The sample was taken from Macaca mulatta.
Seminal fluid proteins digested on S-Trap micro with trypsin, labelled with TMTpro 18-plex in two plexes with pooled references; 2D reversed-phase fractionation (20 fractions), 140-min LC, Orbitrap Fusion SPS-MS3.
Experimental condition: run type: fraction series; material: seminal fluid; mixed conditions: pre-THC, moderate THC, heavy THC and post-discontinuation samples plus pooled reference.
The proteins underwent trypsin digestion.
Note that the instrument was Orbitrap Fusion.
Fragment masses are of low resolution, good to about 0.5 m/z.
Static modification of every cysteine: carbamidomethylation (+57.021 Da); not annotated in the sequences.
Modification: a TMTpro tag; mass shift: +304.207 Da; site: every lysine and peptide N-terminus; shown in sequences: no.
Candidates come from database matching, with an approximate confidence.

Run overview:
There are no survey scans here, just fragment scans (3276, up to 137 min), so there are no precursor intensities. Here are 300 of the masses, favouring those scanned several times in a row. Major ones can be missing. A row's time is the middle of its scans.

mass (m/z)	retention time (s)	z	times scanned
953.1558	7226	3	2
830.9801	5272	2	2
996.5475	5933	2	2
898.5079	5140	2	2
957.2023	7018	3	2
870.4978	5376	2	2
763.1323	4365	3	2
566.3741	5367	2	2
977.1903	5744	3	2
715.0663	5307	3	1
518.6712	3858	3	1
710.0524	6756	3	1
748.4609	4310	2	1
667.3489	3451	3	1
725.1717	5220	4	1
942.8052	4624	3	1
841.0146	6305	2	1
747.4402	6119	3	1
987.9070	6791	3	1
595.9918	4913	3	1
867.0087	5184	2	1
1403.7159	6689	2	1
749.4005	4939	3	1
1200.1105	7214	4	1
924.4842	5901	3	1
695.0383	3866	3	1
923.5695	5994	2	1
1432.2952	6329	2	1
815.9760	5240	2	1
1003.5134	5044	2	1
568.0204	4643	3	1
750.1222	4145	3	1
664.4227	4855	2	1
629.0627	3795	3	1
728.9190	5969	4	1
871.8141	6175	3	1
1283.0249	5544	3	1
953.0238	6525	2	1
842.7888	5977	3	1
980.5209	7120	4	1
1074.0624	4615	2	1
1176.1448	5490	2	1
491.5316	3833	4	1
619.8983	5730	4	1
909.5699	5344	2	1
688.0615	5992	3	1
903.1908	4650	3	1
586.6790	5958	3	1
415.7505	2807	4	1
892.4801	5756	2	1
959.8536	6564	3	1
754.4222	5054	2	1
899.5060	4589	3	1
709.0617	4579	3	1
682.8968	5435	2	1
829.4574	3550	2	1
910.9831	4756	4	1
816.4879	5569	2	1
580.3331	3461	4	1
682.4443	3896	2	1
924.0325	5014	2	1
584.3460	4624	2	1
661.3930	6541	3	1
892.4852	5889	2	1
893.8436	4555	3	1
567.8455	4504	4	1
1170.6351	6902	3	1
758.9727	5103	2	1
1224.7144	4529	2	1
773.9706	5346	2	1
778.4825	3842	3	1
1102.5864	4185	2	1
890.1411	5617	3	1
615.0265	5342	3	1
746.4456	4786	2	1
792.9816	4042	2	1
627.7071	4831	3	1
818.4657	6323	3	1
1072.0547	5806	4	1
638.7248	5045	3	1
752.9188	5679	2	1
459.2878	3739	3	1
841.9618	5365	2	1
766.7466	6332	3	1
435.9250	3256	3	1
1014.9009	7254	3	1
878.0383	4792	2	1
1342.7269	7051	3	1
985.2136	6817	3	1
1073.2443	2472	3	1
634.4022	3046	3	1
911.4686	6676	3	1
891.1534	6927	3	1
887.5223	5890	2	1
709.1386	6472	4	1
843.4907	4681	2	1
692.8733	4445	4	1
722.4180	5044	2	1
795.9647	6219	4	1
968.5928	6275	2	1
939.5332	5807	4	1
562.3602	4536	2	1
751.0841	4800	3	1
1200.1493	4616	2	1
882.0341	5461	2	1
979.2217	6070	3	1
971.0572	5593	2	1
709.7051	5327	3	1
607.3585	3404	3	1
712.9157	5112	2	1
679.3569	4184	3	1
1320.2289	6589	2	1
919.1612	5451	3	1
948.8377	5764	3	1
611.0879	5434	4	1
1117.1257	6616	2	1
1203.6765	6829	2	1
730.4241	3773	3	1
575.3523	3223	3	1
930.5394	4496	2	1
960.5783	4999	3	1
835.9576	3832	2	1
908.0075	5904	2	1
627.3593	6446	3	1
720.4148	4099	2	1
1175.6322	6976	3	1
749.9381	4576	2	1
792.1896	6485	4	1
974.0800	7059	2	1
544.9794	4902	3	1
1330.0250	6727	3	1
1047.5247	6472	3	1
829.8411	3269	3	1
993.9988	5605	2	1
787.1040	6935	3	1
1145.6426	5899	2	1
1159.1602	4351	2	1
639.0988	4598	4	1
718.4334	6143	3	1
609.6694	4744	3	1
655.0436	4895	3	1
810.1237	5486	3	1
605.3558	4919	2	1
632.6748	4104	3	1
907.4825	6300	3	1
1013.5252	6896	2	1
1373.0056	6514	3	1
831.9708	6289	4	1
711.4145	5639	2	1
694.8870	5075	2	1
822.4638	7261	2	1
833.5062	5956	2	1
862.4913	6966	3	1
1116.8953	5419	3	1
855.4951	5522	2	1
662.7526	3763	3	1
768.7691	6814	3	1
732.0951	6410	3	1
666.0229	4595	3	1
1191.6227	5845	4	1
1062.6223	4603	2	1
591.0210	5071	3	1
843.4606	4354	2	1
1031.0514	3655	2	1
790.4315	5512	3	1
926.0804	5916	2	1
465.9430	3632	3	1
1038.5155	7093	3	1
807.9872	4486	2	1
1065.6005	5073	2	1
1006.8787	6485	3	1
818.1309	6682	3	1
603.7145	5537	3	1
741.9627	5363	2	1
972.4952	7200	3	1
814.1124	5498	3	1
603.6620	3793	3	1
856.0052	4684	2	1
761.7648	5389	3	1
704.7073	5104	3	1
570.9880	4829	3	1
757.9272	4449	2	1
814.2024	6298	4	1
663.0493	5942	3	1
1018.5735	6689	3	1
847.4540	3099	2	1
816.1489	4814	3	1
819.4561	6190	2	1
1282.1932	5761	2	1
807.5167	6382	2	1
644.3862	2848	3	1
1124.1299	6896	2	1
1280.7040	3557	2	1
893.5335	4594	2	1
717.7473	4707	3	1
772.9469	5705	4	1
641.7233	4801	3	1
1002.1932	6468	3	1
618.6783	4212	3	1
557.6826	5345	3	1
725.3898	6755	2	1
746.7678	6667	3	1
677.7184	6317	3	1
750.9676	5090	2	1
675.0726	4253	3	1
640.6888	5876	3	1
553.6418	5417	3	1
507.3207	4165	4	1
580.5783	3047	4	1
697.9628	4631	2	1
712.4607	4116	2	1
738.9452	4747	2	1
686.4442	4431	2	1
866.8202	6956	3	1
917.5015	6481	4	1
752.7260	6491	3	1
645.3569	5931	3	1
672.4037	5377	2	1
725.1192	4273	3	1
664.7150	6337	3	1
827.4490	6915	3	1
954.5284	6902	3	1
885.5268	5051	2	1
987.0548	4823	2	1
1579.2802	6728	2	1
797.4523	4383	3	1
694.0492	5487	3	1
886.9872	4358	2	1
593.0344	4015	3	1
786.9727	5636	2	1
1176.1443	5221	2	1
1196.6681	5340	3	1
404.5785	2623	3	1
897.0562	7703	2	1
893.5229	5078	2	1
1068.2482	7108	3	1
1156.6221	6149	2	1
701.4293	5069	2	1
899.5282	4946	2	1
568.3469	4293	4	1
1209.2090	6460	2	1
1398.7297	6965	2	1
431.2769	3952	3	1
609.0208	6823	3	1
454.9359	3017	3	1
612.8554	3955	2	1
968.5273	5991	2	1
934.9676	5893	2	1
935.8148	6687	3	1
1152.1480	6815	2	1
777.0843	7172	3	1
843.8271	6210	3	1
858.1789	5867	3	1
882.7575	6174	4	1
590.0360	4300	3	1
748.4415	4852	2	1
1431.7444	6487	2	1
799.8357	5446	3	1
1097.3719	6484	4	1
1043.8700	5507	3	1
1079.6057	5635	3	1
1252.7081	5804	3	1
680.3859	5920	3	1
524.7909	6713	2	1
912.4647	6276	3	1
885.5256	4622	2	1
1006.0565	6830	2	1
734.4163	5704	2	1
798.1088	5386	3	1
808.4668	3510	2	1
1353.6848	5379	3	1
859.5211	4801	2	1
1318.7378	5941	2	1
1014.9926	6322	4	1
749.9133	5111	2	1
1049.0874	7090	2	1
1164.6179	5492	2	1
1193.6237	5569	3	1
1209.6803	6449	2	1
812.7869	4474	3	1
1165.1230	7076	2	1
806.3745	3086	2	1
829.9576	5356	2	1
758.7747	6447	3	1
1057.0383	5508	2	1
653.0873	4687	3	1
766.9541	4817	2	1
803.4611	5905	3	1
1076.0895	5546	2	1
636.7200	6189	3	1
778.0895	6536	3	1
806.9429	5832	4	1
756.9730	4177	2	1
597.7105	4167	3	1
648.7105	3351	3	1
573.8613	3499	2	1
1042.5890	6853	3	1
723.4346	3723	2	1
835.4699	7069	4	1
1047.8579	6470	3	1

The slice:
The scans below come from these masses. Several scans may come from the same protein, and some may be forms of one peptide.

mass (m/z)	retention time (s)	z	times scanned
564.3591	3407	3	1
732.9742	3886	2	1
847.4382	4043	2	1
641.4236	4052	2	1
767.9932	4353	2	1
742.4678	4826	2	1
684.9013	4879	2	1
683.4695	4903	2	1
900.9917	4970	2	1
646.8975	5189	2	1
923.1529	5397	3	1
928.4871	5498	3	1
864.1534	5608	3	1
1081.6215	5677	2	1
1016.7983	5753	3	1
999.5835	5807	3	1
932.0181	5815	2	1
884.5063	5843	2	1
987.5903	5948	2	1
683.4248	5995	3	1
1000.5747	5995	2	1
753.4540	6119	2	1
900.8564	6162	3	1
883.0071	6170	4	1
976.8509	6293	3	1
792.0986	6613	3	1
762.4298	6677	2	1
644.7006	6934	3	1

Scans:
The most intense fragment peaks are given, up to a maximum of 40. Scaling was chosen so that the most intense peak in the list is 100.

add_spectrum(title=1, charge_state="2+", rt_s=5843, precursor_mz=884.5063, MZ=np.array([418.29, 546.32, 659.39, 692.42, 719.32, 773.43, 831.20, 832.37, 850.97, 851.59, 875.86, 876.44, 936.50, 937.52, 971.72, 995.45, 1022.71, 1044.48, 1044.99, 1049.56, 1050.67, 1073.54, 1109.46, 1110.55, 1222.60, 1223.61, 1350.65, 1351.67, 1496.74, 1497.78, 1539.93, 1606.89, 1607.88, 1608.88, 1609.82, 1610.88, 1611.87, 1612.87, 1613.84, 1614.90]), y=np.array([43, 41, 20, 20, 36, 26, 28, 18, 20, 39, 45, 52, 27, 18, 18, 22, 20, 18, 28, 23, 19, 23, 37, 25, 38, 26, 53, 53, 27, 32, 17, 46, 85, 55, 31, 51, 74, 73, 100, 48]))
Peaks accounted for:
- y(6), 719.32
- y(7) +L, 832.37
- y(8) +Y, 995.45
- y(9) +N, 1109.46
- y(10) +L, 1222.60
- y(11) +Q, 1350.65
- b(1) +L, 418.29
- b(2) +Q, 546.32
- b(3) +L, 659.39
- b(4) +N, 773.43
- b(5) +Y, 936.50
- b(6) +L, 1049.56
- b(10), 1496.74
- prec-H2O++, 875.86
- prec-NH3++, 876.44
- b(5) isotope, 937.52
- b(6) isotope, 1050.67
- y(9) isotope, 1110.55
- y(10) isotope, 1223.61
- y(11) isotope, 1351.67
Best hit: LQLNYLGNYIPR, high, 99%

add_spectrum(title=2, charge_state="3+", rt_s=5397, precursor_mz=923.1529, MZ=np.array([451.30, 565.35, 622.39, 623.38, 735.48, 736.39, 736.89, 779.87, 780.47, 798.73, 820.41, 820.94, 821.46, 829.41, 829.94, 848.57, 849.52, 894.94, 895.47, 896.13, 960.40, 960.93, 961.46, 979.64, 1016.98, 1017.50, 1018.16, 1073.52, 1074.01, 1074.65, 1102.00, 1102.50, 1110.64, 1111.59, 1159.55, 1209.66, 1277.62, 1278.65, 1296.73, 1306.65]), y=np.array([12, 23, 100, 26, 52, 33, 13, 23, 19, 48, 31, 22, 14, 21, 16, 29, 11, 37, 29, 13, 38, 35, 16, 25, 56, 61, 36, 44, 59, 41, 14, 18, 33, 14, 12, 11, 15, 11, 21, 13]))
Peaks accounted for:
- y(1) +K, 451.30
- y(2) +N, 565.35
- y(3) +G, 622.39
- y(4) +L, 735.48
- y(5) +L, 848.57
- y(6) +M, 979.64
- y(7) +M, 1110.64
- y(8) +V, 1209.66
- y(9) +S, 1296.73
- b(8), 1277.62
- b(11)++ +GHS, 779.87
- b(12)++ +V, 829.41
- b(13)++ +M, 894.94
- b(14)++ +M, 960.40
- b(15)++ +L, 1017.50
- b(16)++ +L, 1074.01
- b(17)++ +G, 1102.50
- b(12)-H2O++, 820.41
- y(3) isotope, 623.38
- y(5) isotope, 849.52
- y(7) isotope, 1111.59
- b(8) isotope, 1278.65
Best hit: QTWTVQNN[Deamidated]GHSVMMLLGNK, medium, 80% or QTWTVQN[Deamidated]NGHSVMMLLGNK, very low, 10%
The fragments leave the site open.

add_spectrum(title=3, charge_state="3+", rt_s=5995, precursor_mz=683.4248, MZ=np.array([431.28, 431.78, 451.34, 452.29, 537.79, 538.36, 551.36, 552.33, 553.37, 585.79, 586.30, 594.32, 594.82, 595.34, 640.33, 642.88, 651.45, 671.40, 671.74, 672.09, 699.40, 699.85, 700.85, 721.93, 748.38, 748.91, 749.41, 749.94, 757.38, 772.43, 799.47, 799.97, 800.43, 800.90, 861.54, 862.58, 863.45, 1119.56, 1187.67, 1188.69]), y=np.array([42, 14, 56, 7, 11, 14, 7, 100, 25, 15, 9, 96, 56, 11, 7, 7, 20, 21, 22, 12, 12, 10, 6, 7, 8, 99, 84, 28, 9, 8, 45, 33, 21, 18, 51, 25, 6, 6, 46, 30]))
Peaks accounted for:
- y(1) +K, 451.34
- y(2) +T, 552.33
- y(3) +V, 651.45
- y(5) +PL, 861.54
- y(5)++, 431.28
- b(7)++, 537.79
- b(8) +L, 1187.67
- b(8)++, 594.32
- b(9)++ +P, 642.88
- b(10)++ +L, 699.40
- b(11)++ +V, 748.91
- b(12)++ +T, 799.47
- b(3)-H2O, 586.30
- b(8)-H2O++ or b(8)-NH3++, 585.79
- y(1) isotope, 452.29
- y(2) isotope, 553.37
- y(5) isotope, 862.58
- b(8) isotope, 1188.69
Best hit: VLSNIENLPLVTK, fairly high, 90%

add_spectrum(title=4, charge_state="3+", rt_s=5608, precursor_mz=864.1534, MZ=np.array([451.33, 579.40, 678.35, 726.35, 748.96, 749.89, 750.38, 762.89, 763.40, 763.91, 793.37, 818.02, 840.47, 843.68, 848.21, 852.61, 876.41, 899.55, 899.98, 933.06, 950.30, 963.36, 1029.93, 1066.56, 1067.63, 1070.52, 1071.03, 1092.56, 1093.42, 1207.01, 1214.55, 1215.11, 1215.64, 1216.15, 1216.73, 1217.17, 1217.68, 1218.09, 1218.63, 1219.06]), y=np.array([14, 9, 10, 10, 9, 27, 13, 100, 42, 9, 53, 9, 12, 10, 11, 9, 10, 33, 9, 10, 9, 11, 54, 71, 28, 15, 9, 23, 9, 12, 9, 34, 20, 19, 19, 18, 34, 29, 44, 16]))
Peaks accounted for:
- y(1) +K, 451.33
- y(2) +Q, 579.40
- y(3) +F, 726.35
- y(4) +N, 840.47
- y(6) +PE, 1066.56
- y(7)++ +K, 749.89
- y(9)++ +WI, 899.55
- b(3) +MLE, 678.35
- b(4) +D, 793.37
- b(6) +WI, 1092.56
- b(7)++ +K, 762.89
- b(9)++ +PE, 876.41
- b(10)++ +N, 933.06
- b(12)++ +FQ, 1070.52
- y(6) isotope, 1067.63
- b(6) isotope, 1093.42
Best hit: MLEDWIKPENFQK, high, 99%

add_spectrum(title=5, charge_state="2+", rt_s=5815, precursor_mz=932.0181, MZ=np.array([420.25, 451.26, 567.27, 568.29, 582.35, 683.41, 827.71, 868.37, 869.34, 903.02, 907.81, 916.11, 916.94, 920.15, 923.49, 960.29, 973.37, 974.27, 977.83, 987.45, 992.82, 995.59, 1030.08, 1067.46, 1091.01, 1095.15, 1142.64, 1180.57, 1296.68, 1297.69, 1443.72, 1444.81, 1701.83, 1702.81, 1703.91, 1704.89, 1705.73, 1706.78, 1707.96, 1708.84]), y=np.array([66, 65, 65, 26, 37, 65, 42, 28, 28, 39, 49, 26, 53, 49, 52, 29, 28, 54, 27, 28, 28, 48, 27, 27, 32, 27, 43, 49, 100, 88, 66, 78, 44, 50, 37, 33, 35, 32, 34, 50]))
Peaks accounted for:
- y(1) +K, 451.26
- y(2) +M, 582.35
- y(3) +T, 683.41
- y(6) +AQL, 995.59
- y(7) +F, 1142.64
- y(9) +PG, 1296.68
- y(10) +F, 1443.72
- b(1) +D, 420.25
- b(2) +F, 567.27
- b(5) +PGF, 868.37
- b(7) +AQ, 1067.46
- b(8) +L, 1180.57
- b(2) isotope, 568.29
- y(9) isotope, 1297.69
Best hit: DFPGFAQLTMK, high, 99%

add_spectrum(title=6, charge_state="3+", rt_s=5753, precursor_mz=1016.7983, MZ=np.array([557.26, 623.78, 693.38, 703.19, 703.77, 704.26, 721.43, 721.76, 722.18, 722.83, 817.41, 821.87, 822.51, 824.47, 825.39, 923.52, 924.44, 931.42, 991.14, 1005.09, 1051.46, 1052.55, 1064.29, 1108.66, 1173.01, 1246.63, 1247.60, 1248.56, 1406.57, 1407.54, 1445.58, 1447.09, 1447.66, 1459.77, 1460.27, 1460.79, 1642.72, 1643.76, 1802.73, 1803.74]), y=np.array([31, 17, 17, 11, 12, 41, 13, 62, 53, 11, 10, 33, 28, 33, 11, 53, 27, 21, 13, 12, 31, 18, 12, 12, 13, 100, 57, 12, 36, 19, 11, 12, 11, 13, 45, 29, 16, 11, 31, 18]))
Peaks accounted for:
- y(5), 557.26
- y(6) +F, 704.26
- y(7) +L, 817.41
- y(8) +N, 931.42
- y(11)++ +PSM, 623.78
- y(12) +C, 1406.57
- y(12)++, 703.77
- b(3) +LQF, 693.38
- b(4) +M, 824.47
- b(5) +V, 923.52
- b(6) +Q, 1051.46
- b(7) +G, 1108.66
- b(11), 1642.72
- b(11)++, 821.87
- b(12) +C, 1802.73
- b(17)++, 1173.01
- b(18)++ or y(11), 1246.63
- b(4) isotope, 825.39
- b(5) isotope, 924.44
- b(6) isotope, 1052.55
- y(12) isotope, 1407.54
- b(11) isotope, 1643.76
- b(12) isotope, 1803.74
Best hit: LQFMVQGCENMCPSMNLFSHGTR, high, 99%

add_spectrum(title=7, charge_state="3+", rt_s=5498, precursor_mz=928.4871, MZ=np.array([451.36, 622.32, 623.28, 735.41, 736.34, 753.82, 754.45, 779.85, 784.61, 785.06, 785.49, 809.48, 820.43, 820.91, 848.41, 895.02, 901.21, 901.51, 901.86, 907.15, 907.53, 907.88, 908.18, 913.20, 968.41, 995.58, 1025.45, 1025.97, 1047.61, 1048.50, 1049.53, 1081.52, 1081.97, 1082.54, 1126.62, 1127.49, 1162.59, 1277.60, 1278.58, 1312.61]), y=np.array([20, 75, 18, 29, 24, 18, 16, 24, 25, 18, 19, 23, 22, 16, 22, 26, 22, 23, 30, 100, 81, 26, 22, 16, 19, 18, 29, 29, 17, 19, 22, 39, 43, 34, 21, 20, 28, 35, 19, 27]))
Peaks accounted for:
- y(1) +K, 451.36
- y(3) +GN, 622.32
- y(4) +L, 735.41
- y(5) +L, 848.41
- y(6) +M[Oxidation], 995.58
- y(7) +M, 1126.62
- y(9) +SV, 1312.61
- y(11)++ +GH, 753.82
- y(18)+++, 784.61
- b(6), 1048.50
- b(7) +N, 1162.59
- b(8) +N[Deamidated], 1277.60
- b(11)++ +GHS, 779.85
- b(13)++ +VM, 895.02
- b(14)++ +M[Oxidation], 968.41
- b(15)++ +L, 1025.45
- b(16)++ +L, 1081.97
- b(12)-H2O++, 820.43
- y(3) isotope, 623.28
- b(8) isotope, 1278.58
Best hit: QTWTVQNN[Deamidated]GHSVMM[Oxidation]LLGNK, fairly high, 85% or anything else, very low, 15%

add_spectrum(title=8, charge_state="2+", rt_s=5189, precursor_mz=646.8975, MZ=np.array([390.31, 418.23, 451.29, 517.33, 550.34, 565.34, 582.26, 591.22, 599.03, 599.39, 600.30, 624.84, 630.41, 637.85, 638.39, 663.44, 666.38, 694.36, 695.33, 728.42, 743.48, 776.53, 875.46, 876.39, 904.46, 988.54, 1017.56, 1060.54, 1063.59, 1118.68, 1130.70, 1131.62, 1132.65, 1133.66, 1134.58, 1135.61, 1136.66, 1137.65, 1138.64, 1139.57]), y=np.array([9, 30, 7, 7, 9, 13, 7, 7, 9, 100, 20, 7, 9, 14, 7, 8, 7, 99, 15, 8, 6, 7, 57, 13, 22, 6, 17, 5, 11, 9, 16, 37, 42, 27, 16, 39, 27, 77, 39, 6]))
Peaks accounted for:
- y(5), 599.39
- y(6) +E, 728.42
- y(7) +F, 875.46
- b(1) +L, 418.23
- b(2) +F, 565.34
- b(3) +E, 694.36
- b(5) +PL, 904.46
- b(6) +I, 1017.56
- b(7) +T, 1118.68
- y(5)-NH3, 582.26
- a(1), 390.31
- a(3), 666.38
- prec-H2O++, 637.85
- y(5) isotope, 600.30
- b(3) isotope, 695.33
- y(7) isotope, 876.39
Best hit: LFEPLITR, high, 99%

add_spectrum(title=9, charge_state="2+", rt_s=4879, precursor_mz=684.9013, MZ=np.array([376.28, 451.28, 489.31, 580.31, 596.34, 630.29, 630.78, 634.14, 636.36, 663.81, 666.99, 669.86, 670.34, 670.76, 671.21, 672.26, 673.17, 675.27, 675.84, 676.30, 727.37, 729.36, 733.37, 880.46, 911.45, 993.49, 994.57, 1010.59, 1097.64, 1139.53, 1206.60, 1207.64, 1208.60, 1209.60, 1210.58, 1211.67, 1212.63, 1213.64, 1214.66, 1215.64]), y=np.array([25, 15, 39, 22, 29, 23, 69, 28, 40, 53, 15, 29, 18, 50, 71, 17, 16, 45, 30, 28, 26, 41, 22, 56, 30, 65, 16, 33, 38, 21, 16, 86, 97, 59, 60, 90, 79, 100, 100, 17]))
Peaks accounted for:
- y(6), 733.37
- y(7) +F, 880.46
- y(8) +I, 993.49
- b(1) +A, 376.28
- b(2) +I, 489.31
- b(3) +F, 636.36
- b(5) +FQ, 911.45
- b(6) +V, 1010.59
- b(7) +S, 1097.64
- prec-H2O++, 675.84
- y(8) isotope, 994.57
Best hit: AIFFQVSPR, high, 99%

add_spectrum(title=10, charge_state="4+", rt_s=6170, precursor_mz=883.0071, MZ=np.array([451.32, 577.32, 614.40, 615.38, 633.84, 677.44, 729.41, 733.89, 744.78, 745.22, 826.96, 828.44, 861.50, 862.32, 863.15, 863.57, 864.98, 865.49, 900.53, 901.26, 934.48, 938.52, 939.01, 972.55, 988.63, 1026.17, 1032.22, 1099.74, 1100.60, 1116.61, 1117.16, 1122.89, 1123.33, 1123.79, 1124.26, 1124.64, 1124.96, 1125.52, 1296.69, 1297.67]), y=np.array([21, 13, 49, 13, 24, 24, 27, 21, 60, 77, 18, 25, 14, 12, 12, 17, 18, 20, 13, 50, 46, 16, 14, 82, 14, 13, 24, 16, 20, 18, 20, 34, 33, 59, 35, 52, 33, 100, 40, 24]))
Peaks accounted for: none made
Best hit: no reliable match

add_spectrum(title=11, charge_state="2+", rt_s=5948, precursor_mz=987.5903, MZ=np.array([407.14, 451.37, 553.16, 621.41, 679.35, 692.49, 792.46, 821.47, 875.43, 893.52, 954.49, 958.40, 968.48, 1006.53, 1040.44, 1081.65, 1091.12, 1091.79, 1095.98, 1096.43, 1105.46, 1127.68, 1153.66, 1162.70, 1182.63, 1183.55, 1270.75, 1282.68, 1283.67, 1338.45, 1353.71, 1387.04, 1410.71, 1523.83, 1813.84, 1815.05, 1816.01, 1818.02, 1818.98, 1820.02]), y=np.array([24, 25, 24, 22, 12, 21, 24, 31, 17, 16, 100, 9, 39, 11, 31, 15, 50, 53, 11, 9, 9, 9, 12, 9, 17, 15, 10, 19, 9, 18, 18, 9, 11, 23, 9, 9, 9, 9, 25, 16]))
Peaks accounted for:
- y(1) +K, 451.37
- y(3) +GI, 621.41
- y(4) +A, 692.49
- y(5) +E, 821.47
- y(6) +F, 968.48
- y(7) +I, 1081.65
- y(8) +T, 1182.63
- b(4), 679.35
- b(5) +L, 792.46
- b(6) +T, 893.52
- b(7) +I, 1006.53
- b(8) +F, 1153.66
- b(9) +E, 1282.68
- b(10) +A, 1353.71
- b(11) +G, 1410.71
- b(12) +I, 1523.83
- b(6)-H2O, 875.43
- y(8) isotope, 1183.55
- b(9) isotope, 1283.67
Best hit: TTTALTIFEAGIK, high, 99%

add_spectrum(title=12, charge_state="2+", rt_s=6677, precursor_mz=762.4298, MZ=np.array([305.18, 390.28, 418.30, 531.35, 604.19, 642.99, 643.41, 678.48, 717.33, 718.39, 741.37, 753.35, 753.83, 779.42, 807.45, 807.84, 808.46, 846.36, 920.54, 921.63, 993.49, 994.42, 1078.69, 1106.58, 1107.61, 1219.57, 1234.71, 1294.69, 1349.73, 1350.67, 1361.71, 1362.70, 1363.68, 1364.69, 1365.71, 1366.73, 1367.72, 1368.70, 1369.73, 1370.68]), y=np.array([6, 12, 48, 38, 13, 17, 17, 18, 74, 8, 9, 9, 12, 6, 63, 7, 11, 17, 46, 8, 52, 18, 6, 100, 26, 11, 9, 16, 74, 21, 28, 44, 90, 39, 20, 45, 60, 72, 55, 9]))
Peaks accounted for:
- y(4), 604.19
- y(5) +L, 717.33
- y(6) +E, 846.36
- y(7) +F, 993.49
- y(8) +I, 1106.58
- b(1) +L, 418.30
- b(2) +I, 531.35
- b(3) +F, 678.48
- b(4) +E, 807.45
- b(5) +L, 920.54
- b(7) +WQ, 1234.71
- b(8) +D, 1349.73
- a(1), 390.28
- a(4), 779.42
- a(6), 1078.69
- prec-H2O++, 753.35
- y(5) isotope, 718.39
- b(5) isotope, 921.63
- y(7) isotope, 994.42
- y(8) isotope, 1107.61
- b(8) isotope, 1350.67
Best hit: LIFELWQDR, high, 99%

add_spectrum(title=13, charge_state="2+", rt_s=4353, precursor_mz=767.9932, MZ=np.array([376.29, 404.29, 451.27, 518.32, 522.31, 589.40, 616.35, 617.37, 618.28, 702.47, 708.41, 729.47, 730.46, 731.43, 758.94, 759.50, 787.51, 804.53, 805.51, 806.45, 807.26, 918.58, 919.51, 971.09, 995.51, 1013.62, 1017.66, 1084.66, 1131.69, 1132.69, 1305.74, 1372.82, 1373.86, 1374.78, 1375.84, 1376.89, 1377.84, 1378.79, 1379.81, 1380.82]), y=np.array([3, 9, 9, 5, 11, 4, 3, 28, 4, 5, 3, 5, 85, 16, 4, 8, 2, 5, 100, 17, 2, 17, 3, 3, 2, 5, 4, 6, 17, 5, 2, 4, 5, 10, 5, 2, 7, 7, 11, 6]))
Peaks accounted for:
- y(1) +K, 451.27
- y(2) +A, 522.31
- y(4) +SV, 708.41
- y(5) +P, 805.51
- y(6) +I, 918.58
- y(7) +V, 1017.66
- y(8) +N, 1131.69
- b(1) +V, 404.29
- b(2) +N, 518.32
- b(3) +V, 617.37
- b(4) +I, 730.46
- b(7) +PSV, 1013.62
- b(8) +A, 1084.66
- y(5)-H2O, 787.51
- b(7)-H2O, 995.51
- a(1), 376.29
- a(3), 589.40
- a(4), 702.47
- prec-H2O++, 758.94
- b(3) isotope, 618.28
- b(4) isotope, 731.43
- y(5) isotope, 806.45
- y(6) isotope, 919.51
- y(8) isotope, 1132.69
Best hit: VNVIPSVAK, high, 99%

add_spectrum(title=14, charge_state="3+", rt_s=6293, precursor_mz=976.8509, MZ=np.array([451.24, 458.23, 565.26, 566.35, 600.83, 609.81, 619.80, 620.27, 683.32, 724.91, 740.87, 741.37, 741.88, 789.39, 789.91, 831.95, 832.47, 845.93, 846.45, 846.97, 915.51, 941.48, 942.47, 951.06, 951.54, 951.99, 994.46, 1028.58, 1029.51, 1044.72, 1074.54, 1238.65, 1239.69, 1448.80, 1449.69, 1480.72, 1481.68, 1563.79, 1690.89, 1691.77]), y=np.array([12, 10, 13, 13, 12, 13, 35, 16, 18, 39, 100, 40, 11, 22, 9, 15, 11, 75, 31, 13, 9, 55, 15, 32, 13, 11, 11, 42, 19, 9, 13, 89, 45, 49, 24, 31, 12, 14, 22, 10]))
Peaks accounted for:
- y(1) +K, 451.24
- y(2) +D, 566.35
- y(5) +PYD, 941.48
- y(6) +S, 1028.58
- y(8) +PI, 1238.65
- y(8)++, 619.80
- y(10) +PL, 1448.80
- y(10)++, 724.91
- y(11) +D, 1563.79
- b(5), 915.51
- b(5)++, 458.23
- b(8)++ +MTA, 609.81
- b(9)++ +F, 683.32
- b(10) +D, 1480.72
- b(10)++, 740.87
- b(11)++ +P, 789.39
- b(12) +L, 1690.89
- b(12)++, 845.93
- b(14)++ +PI, 951.06
- b(15)++ +S, 994.46
- y(5) isotope, 942.47
- y(10) isotope, 1449.69
- b(10) isotope, 1481.68
- b(12) isotope, 1691.77
Best hit: VQFHVMTAFDPLPISPYDDK, high, 99%

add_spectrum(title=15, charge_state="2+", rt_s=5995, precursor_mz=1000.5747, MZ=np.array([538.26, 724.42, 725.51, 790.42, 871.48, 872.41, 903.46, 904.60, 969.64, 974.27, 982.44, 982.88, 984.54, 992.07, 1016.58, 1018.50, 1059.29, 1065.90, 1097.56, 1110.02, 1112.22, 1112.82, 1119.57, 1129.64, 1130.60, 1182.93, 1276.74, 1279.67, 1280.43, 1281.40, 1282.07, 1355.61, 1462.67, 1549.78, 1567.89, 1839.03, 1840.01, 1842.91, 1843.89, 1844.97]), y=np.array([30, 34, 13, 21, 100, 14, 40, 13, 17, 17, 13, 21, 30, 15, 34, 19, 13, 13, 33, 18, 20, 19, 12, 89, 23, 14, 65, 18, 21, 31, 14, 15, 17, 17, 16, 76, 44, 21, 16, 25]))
Peaks accounted for:
- y(2) +SK, 538.26
- y(3) +W, 724.42
- y(4) +F, 871.48
- y(5) +I, 984.54
- y(6) +L, 1097.56
- y(10), 1567.89
- b(4), 790.42
- b(5) +I, 903.46
- b(6) +L, 1016.58
- b(7) +I, 1129.64
- b(8) +F, 1276.74
- b(9) +W, 1462.67
- b(10) +S, 1549.78
- y(3) isotope, 725.51
- y(4) isotope, 872.41
- b(5) isotope, 904.60
- b(7) isotope, 1130.60
Best hit: QNNEILIFWSK, high, 99%

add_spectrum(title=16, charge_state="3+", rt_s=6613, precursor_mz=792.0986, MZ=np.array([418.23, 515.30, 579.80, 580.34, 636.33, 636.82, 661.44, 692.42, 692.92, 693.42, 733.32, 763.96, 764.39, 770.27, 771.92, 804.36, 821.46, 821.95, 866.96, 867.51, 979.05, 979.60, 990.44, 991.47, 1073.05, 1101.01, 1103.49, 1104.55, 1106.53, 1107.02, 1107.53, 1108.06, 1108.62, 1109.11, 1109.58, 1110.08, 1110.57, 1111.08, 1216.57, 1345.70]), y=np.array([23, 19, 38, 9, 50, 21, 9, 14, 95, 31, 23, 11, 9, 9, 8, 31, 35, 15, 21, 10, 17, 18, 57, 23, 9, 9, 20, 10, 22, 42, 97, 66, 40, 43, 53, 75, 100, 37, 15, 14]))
Peaks accounted for:
- y(3) +GWR, 418.23
- y(5) +WE, 733.32
- y(6) +A, 804.36
- y(7) +W, 990.44
- y(8) +L, 1103.49
- y(9) +L, 1216.57
- y(10) +E, 1345.70
- b(3)++ +KYE, 515.30
- b(4)++ +E, 579.80
- b(5)++ +L, 636.33
- b(6)++ +L, 692.92
- b(8)++ +WA, 821.46
- b(10)++ +WE, 979.05
- b(12)++ +GW, 1101.01
- y(7) isotope, 991.47
- y(8) isotope, 1104.55
Best hit: KYEELLWAWEGWR, high, 99%

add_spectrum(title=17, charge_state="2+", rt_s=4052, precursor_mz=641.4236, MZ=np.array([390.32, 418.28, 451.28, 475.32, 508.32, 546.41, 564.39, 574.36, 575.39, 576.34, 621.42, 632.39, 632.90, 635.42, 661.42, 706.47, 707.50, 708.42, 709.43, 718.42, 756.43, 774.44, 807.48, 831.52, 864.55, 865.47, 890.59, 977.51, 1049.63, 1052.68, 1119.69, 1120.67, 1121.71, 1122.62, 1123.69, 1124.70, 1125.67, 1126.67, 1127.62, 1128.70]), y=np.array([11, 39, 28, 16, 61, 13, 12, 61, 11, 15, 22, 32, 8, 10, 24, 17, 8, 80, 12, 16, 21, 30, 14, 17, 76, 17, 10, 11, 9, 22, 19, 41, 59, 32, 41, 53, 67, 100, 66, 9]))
Peaks accounted for:
- y(1) +K, 451.28
- y(2) +G, 508.32
- y(3) +I, 621.42
- y(4) +S, 708.42
- y(5) +V, 807.48
- y(6) +G, 864.55
- b(1) +L, 418.28
- b(2) +G, 475.32
- b(3) +V, 574.36
- b(4) +S, 661.42
- b(5) +I, 774.44
- b(6) +G, 831.52
- b(5)-H2O, 756.43
- a(1), 390.32
- a(3), 546.41
- prec-H2O++, 632.39
- b(3) isotope, 575.39
- y(4) isotope, 709.43
- y(6) isotope, 865.47
Best hit: LGVSIGK, high, 99%

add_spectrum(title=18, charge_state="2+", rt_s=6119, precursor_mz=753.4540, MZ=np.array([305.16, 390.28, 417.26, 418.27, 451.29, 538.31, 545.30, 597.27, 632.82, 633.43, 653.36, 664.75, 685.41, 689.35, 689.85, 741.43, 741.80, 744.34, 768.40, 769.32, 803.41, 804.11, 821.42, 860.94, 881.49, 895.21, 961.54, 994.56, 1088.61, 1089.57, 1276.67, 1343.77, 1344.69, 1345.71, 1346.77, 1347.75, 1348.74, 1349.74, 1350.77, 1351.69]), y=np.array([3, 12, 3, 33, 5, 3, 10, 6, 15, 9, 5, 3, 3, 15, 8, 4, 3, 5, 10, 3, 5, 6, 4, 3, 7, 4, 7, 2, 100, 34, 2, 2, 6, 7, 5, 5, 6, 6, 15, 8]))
Peaks accounted for:
- y(5), 545.30
- y(7) +FE, 821.42
- y(10) +PGI, 1088.61
- b(1) +I, 418.27
- b(4) +PGI, 685.41
- b(6) +FE, 961.54
- y(7)-H2O, 803.41
- a(1), 390.28
- prec-H2O++, 744.34
- y(10) isotope, 1089.57
Best hit: IPGIFELGISR, fairly high, 90%

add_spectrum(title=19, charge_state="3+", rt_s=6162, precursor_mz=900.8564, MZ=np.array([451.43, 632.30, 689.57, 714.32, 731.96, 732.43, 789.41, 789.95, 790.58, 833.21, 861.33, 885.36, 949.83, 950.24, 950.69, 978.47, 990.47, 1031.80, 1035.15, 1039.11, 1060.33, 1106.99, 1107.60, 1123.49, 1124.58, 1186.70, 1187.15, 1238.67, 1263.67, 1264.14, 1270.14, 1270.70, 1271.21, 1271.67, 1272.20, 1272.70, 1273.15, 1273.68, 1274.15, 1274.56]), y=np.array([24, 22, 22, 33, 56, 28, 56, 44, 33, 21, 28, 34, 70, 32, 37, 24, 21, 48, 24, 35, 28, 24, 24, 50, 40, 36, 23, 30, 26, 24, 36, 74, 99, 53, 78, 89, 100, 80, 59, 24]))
Peaks accounted for:
- y(8), 714.32
- y(11) +YFV, 1123.49
- y(12) +D, 1238.67
- y(15)++ +LKD, 949.83
- b(4), 689.57
- b(8)++, 731.96
- b(9)++ +D, 789.41
- b(17)++, 1186.70
- b(19)++ +PG, 1263.67
- y(11) isotope, 1124.58
Best hit: TVAILLKDDYFVSGAGLPGR, fairly high, 90%

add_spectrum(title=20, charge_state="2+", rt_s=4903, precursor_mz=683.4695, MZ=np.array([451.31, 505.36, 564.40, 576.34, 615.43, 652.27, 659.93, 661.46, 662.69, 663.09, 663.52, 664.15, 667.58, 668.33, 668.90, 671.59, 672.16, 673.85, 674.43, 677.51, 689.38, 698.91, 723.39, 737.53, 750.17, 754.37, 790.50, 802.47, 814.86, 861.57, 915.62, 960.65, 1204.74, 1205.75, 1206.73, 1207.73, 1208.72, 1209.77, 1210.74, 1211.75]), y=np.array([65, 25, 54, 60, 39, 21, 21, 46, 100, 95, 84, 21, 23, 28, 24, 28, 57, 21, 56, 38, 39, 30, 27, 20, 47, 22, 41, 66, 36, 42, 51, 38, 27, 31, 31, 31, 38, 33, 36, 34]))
Peaks accounted for:
- y(1) +K, 451.31
- y(2) +L, 564.40
- y(3) +L, 677.51
- y(4) +I, 790.50
- y(5) +A, 861.57
- y(6) +V, 960.65
- b(2) +TV, 505.36
- b(3) +A, 576.34
- b(4) +I, 689.38
- b(5) +L, 802.47
- b(6) +L, 915.62
- prec-H2O++, 674.43
Best hit: TVAILLK, high, 99%

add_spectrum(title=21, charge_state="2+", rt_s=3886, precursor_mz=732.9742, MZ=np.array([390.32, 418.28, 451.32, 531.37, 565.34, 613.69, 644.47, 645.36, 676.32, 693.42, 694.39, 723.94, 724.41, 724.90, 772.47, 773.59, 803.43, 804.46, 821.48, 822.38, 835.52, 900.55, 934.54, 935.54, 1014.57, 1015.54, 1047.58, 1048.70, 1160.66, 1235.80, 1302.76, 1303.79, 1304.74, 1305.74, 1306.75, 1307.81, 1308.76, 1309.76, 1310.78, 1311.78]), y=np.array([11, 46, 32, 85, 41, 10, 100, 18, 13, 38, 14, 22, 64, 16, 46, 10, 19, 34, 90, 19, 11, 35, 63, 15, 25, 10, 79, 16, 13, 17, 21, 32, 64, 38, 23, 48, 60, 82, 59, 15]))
Peaks accounted for:
- y(1) +K, 451.32
- y(2) +N, 565.34
- y(3) +Q, 693.42
- y(4) +Q, 821.48
- y(5) +I, 934.54
- y(6) +L, 1047.58
- b(1) +L, 418.28
- b(2) +L, 531.37
- b(3) +I, 644.47
- b(4) +Q, 772.47
- b(5) +Q, 900.55
- b(6) +N, 1014.57
- y(3)-NH3, 676.32
- y(4)-H2O, 803.43
- a(1), 390.32
- prec-H2O++, 724.41
- b(3) isotope, 645.36
- y(3) isotope, 694.39
- b(4) isotope, 773.59
- y(4) isotope, 822.38
- y(5) isotope, 935.54
- b(6) isotope, 1015.54
- y(6) isotope, 1048.70
Best hit: LLIQQNK, high, 98%

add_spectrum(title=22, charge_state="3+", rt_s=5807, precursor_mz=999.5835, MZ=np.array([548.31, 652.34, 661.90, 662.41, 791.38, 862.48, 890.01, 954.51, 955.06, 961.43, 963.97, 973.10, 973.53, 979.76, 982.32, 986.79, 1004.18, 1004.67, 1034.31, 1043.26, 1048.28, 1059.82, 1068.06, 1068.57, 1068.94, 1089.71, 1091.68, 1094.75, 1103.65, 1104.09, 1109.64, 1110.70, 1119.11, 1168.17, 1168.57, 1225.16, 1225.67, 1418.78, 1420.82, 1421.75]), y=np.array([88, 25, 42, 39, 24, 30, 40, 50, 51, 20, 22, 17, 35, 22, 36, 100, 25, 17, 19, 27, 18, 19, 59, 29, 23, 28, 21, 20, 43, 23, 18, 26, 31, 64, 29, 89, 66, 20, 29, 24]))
Peaks accounted for:
- y(2) +PK, 548.31
- y(3) +N, 662.41
- y(4) +E, 791.38
- y(5) +A, 862.48
- y(7) +VQ, 1089.71
- b(4), 1110.70
- b(6)++ +PD, 661.90
- b(10)++, 890.01
- b(11)++ +E, 955.06
- b(12)++ +V, 1004.18
- b(13)++ +Q, 1068.06
- b(14)++ +A, 1103.65
- b(15)++ +E, 1168.17
- b(16)++ +N, 1225.16
- y(6)-NH3, 973.53
- b(7)-NH3, 1418.78
- b(14)-H2O++, 1094.75
Best hit: LIFKPDLTLEEVQAENPK, high, 99%

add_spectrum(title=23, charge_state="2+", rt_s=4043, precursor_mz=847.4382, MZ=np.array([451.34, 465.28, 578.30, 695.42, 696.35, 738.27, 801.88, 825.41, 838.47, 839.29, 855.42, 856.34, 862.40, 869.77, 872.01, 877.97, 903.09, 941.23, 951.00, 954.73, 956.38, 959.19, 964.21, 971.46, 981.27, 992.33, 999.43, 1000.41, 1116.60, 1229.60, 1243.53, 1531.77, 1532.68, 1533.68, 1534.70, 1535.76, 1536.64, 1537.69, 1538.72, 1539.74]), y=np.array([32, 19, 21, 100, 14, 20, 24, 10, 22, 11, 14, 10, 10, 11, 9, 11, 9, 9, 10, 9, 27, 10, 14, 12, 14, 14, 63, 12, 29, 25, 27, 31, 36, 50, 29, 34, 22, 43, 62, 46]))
Peaks accounted for:
- y(1) +K, 451.34
- y(3) +PF, 695.42
- y(4) +C, 855.42
- y(5) +T, 956.38
- y(6) +C, 1116.60
- y(7) +L, 1229.60
- b(1) +C, 465.28
- b(2) +L, 578.30
- b(3) +C, 738.27
- b(5) +TC, 999.43
- b(7) +PF, 1243.53
- a(5), 971.46
- prec-H2O++, 838.47
- y(3) isotope, 696.35
- y(4) isotope, 856.34
- b(5) isotope, 1000.41
Best hit: CLCTCPFK, high, 99%

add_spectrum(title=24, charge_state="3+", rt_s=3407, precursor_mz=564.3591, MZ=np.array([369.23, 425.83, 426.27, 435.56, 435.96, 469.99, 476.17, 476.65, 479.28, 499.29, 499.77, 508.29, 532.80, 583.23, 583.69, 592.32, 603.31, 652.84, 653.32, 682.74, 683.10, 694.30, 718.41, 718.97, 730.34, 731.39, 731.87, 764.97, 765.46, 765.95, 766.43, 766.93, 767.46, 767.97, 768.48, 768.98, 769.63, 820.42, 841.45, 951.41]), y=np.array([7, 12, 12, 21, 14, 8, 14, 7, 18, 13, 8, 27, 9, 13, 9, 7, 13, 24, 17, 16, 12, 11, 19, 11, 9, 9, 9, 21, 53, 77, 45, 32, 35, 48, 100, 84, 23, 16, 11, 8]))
Peaks accounted for:
- y(2) +GK, 508.29
- y(4) +EG, 694.30
- y(5) +F, 841.45
- b(1)++ +K, 369.23
- b(2)++ +I, 425.83
- b(3)++ +F, 499.29
- b(5)++ +EG, 592.32
Best hit: KIFEGGK, medium, 80% or KLFEGGK, very low, 10%
I/L variants: identical fragment masses.

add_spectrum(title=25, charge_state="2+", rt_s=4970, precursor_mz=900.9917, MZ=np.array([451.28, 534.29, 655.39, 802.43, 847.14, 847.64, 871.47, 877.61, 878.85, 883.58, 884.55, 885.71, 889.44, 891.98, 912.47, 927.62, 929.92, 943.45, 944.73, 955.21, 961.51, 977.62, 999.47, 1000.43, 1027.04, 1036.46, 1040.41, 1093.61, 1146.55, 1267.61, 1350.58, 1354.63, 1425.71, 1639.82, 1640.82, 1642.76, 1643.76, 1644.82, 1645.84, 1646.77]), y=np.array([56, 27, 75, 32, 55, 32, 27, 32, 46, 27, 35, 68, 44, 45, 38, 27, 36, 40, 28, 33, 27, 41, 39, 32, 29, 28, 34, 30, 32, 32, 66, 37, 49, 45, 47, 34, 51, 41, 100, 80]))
Peaks accounted for:
- y(1) +K, 451.28
- y(3) +GF, 655.39
- y(4) +F, 802.43
- y(5) +S, 889.44
- y(6) +F, 1036.46
- y(7) +G, 1093.61
- y(9) +SS, 1267.61
- y(10) +S, 1354.63
- y(11) +A, 1425.71
- b(3) +AAS, 534.29
- b(7), 912.47
- b(8) +S, 999.47
- b(9) +F, 1146.55
- b(11) +GF, 1350.58
- y(5)-H2O, 871.47
- prec-H2O++, 891.98
Best hit: AASSSGFSFGFK, high, 99%

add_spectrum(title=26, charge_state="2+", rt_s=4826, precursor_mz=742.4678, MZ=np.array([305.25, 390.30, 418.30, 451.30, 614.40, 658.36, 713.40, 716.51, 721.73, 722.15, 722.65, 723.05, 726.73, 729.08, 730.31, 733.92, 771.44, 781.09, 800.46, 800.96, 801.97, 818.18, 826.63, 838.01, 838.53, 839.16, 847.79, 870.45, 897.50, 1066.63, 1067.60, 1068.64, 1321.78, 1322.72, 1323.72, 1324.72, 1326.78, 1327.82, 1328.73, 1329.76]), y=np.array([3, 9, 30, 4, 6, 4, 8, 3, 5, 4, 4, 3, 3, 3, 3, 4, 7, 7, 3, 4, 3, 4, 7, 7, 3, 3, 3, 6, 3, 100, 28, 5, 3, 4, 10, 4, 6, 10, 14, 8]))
Peaks accounted for:
- y(6), 658.36
- y(7) +L, 771.44
- y(8) +V, 870.45
- y(10) +PV, 1066.63
- b(1) +L, 418.30
- b(3) +PV, 614.40
- b(4) +V, 713.40
- b(5) +L, 826.63
- b(6) +A, 897.50
- b(8) +NG, 1068.64
- a(1), 390.30
- y(10) isotope, 1067.60
Best hit: LPVVLANGQIR, high, 99%

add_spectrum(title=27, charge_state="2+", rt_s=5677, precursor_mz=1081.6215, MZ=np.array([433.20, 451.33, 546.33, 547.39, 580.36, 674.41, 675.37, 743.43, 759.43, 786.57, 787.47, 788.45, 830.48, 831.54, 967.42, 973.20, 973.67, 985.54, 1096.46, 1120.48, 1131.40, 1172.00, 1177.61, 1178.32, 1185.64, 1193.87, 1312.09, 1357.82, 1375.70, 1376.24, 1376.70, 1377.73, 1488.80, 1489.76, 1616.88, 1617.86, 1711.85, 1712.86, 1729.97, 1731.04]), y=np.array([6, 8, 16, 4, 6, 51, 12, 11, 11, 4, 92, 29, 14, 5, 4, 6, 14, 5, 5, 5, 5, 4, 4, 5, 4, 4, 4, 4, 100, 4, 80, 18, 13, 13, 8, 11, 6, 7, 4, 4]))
Peaks accounted for:
- y(1) +K, 451.33
- y(2) +E, 580.36
- y(3) +Y, 743.43
- y(4) +S, 830.48
- y(7) +VTF, 1177.61
- y(9) +PT, 1375.70
- y(10) +I, 1488.80
- y(11) +Q, 1616.88
- y(12) +I, 1729.97
- b(3) +GAI, 546.33
- b(4) +Q, 674.41
- b(5) +I, 787.47
- b(7) +PT, 985.54
- b(9) +VT, 1185.64
- y(9)-H2O, 1357.82
- y(12)-NH3, 1712.86
- a(5), 759.43
- b(3) isotope, 547.39
- b(4) isotope, 675.37
- b(5) isotope, 788.45
- y(4) isotope, 831.54
- y(10) isotope, 1489.76
- y(12) isotope, 1731.04
Best hit: GAIQIPTVTFSYEK, high, 99%

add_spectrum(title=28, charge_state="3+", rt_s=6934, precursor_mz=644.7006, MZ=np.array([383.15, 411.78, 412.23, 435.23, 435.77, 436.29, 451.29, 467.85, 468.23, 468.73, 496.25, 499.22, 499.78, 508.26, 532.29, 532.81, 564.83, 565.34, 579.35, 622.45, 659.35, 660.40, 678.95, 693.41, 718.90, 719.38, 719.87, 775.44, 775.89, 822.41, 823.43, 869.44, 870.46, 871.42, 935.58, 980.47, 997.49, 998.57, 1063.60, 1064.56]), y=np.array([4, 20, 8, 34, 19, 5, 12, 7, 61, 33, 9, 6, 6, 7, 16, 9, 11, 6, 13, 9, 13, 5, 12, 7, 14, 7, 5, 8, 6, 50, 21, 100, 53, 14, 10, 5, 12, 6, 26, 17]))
Peaks accounted for:
- y(3) +NLH, 383.15
- y(4) +L, 496.25
- y(5) +Y, 659.35
- y(7) +PL, 869.44
- y(7)++, 435.23
- y(8) +Q, 997.49
- y(8)++, 499.22
- b(2) +LF, 565.34
- b(3) +Q, 693.41
- b(4) +E, 822.41
- b(4)++, 411.78
- b(5) +L, 935.58
- b(5)++, 468.23
- b(6) +Q, 1063.60
- b(6)++, 532.29
- b(9)++ +PLY, 718.90
- b(10)++ +L, 775.44
- y(8)-NH3, 980.47
- y(5) isotope, 660.40
- b(4) isotope, 823.43
- y(7) isotope, 870.46
- y(8) isotope, 998.57
- b(6) isotope, 1064.56
Best hit: LFQELQPLYLNLH, high, 99%

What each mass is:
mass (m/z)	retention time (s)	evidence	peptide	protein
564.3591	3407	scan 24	KIFEGGK (I or L uncertain)	ACRV1
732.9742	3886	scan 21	LLIQQNK	Procollagen-lysine,2-oxoglutarate 5-dioxygenase 1 (G7MGW2)
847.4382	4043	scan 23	CLCTCPFK	Complement component C9 (F7GRY2)
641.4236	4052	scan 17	LGVSIGK	Complement component C8 beta chain (G7MH97)
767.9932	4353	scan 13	VNVIPSVAK	PM20D1
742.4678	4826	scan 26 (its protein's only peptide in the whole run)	LPVVLANGQIR	VWFD domain-containing protein (F7GIC0) (rests on one peptide)
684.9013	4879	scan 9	AIFFQVSPR	PTPRG
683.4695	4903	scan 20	TVAILLK	PTPRG
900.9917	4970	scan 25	AASSSGFSFGFK	Complement component C8 beta chain (G7MH97)
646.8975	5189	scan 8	LFEPLITR	PM20D1
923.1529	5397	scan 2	QTWTVQNN[Deamidated]GHSVMMLLGNK (site uncertain)	CA4
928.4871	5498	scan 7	QTWTVQNN[Deamidated]GHSVMM[Oxidation]LLGNK	CA4
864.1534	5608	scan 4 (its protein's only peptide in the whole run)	MLEDWIKPENFQK	ENPEP (rests on one peptide)
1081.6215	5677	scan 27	GAIQIPTVTFSYEK	PM20D1
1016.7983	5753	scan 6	LQFMVQGCENMCPSMNLFSHGTR	ACRV1
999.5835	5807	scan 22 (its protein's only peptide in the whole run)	LIFKPDLTLEEVQAENPK	B4GALT4 (rests on one peptide)
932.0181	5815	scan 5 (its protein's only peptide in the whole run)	DFPGFAQLTMK	MVD (rests on one peptide)
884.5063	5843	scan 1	LQLNYLGNYIPR	Procollagen-lysine,2-oxoglutarate 5-dioxygenase 1 (G7MGW2)
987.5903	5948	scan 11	TTTALTIFEAGIK	PM20D1
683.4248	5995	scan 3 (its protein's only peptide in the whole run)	VLSNIENLPLVTK	SLURP2 (rests on one peptide)
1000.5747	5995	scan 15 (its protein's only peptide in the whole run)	QNNEILIFWSK	CRP (rests on one peptide)
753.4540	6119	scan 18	IPGIFELGISR	Complement component C8 beta chain (G7MH97)
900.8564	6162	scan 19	TVAILLKDDYFVSGAGLPGR	PTPRG
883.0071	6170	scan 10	not assigned	-
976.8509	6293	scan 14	VQFHVMTAFDPLPISPYDDK	PM20D1
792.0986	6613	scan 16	KYEELLWAWEGWR	ACE
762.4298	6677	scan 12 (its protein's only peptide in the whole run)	LIFELWQDR	PXYLP1 (rests on one peptide)
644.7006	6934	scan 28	LFQELQPLYLNLH	ACE

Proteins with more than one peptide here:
- Scans 1 and 21: 2 peptides of Procollagen-lysine,2-oxoglutarate 5-dioxygenase 1 (EGK_00241, G7MGW2). These scans cover residues 403-414 and 550-556 of its 882 residues.
- Scans 6 and 24: 2 peptides of Acrosomal vesicle protein 1 (ACRV1, F6VYA2). These scans cover residues 241-270 of its 285 residues.
- Scans 8, 11, 13, 14 and 27: 5 peptides of Peptidase M20 domain containing 1 (PM20D1, A0A5F7ZJ41). These scans cover residues 57-70, 315-322, 336-357 and 386-405 of its 528 residues.
- Scans 9, 19 and 20: 3 peptides of Receptor-type tyrosine-protein phosphatase gamma (PTPRG, F7EHH7). These scans cover residues 123-142 and 201-209 of its 1445 residues.
- Scans 16 and 28: 2 peptides of Angiotensin-converting enzyme (ACE, A0A1D5R9B8). These scans cover residues 780-792 and 842-854 of its 1307 residues.
- Scans 17, 18 and 25: 3 peptides of Complement component C8 beta chain (EGK_00817, G7MH97). These scans cover residues 248-270 and 396-402 of its 591 residues.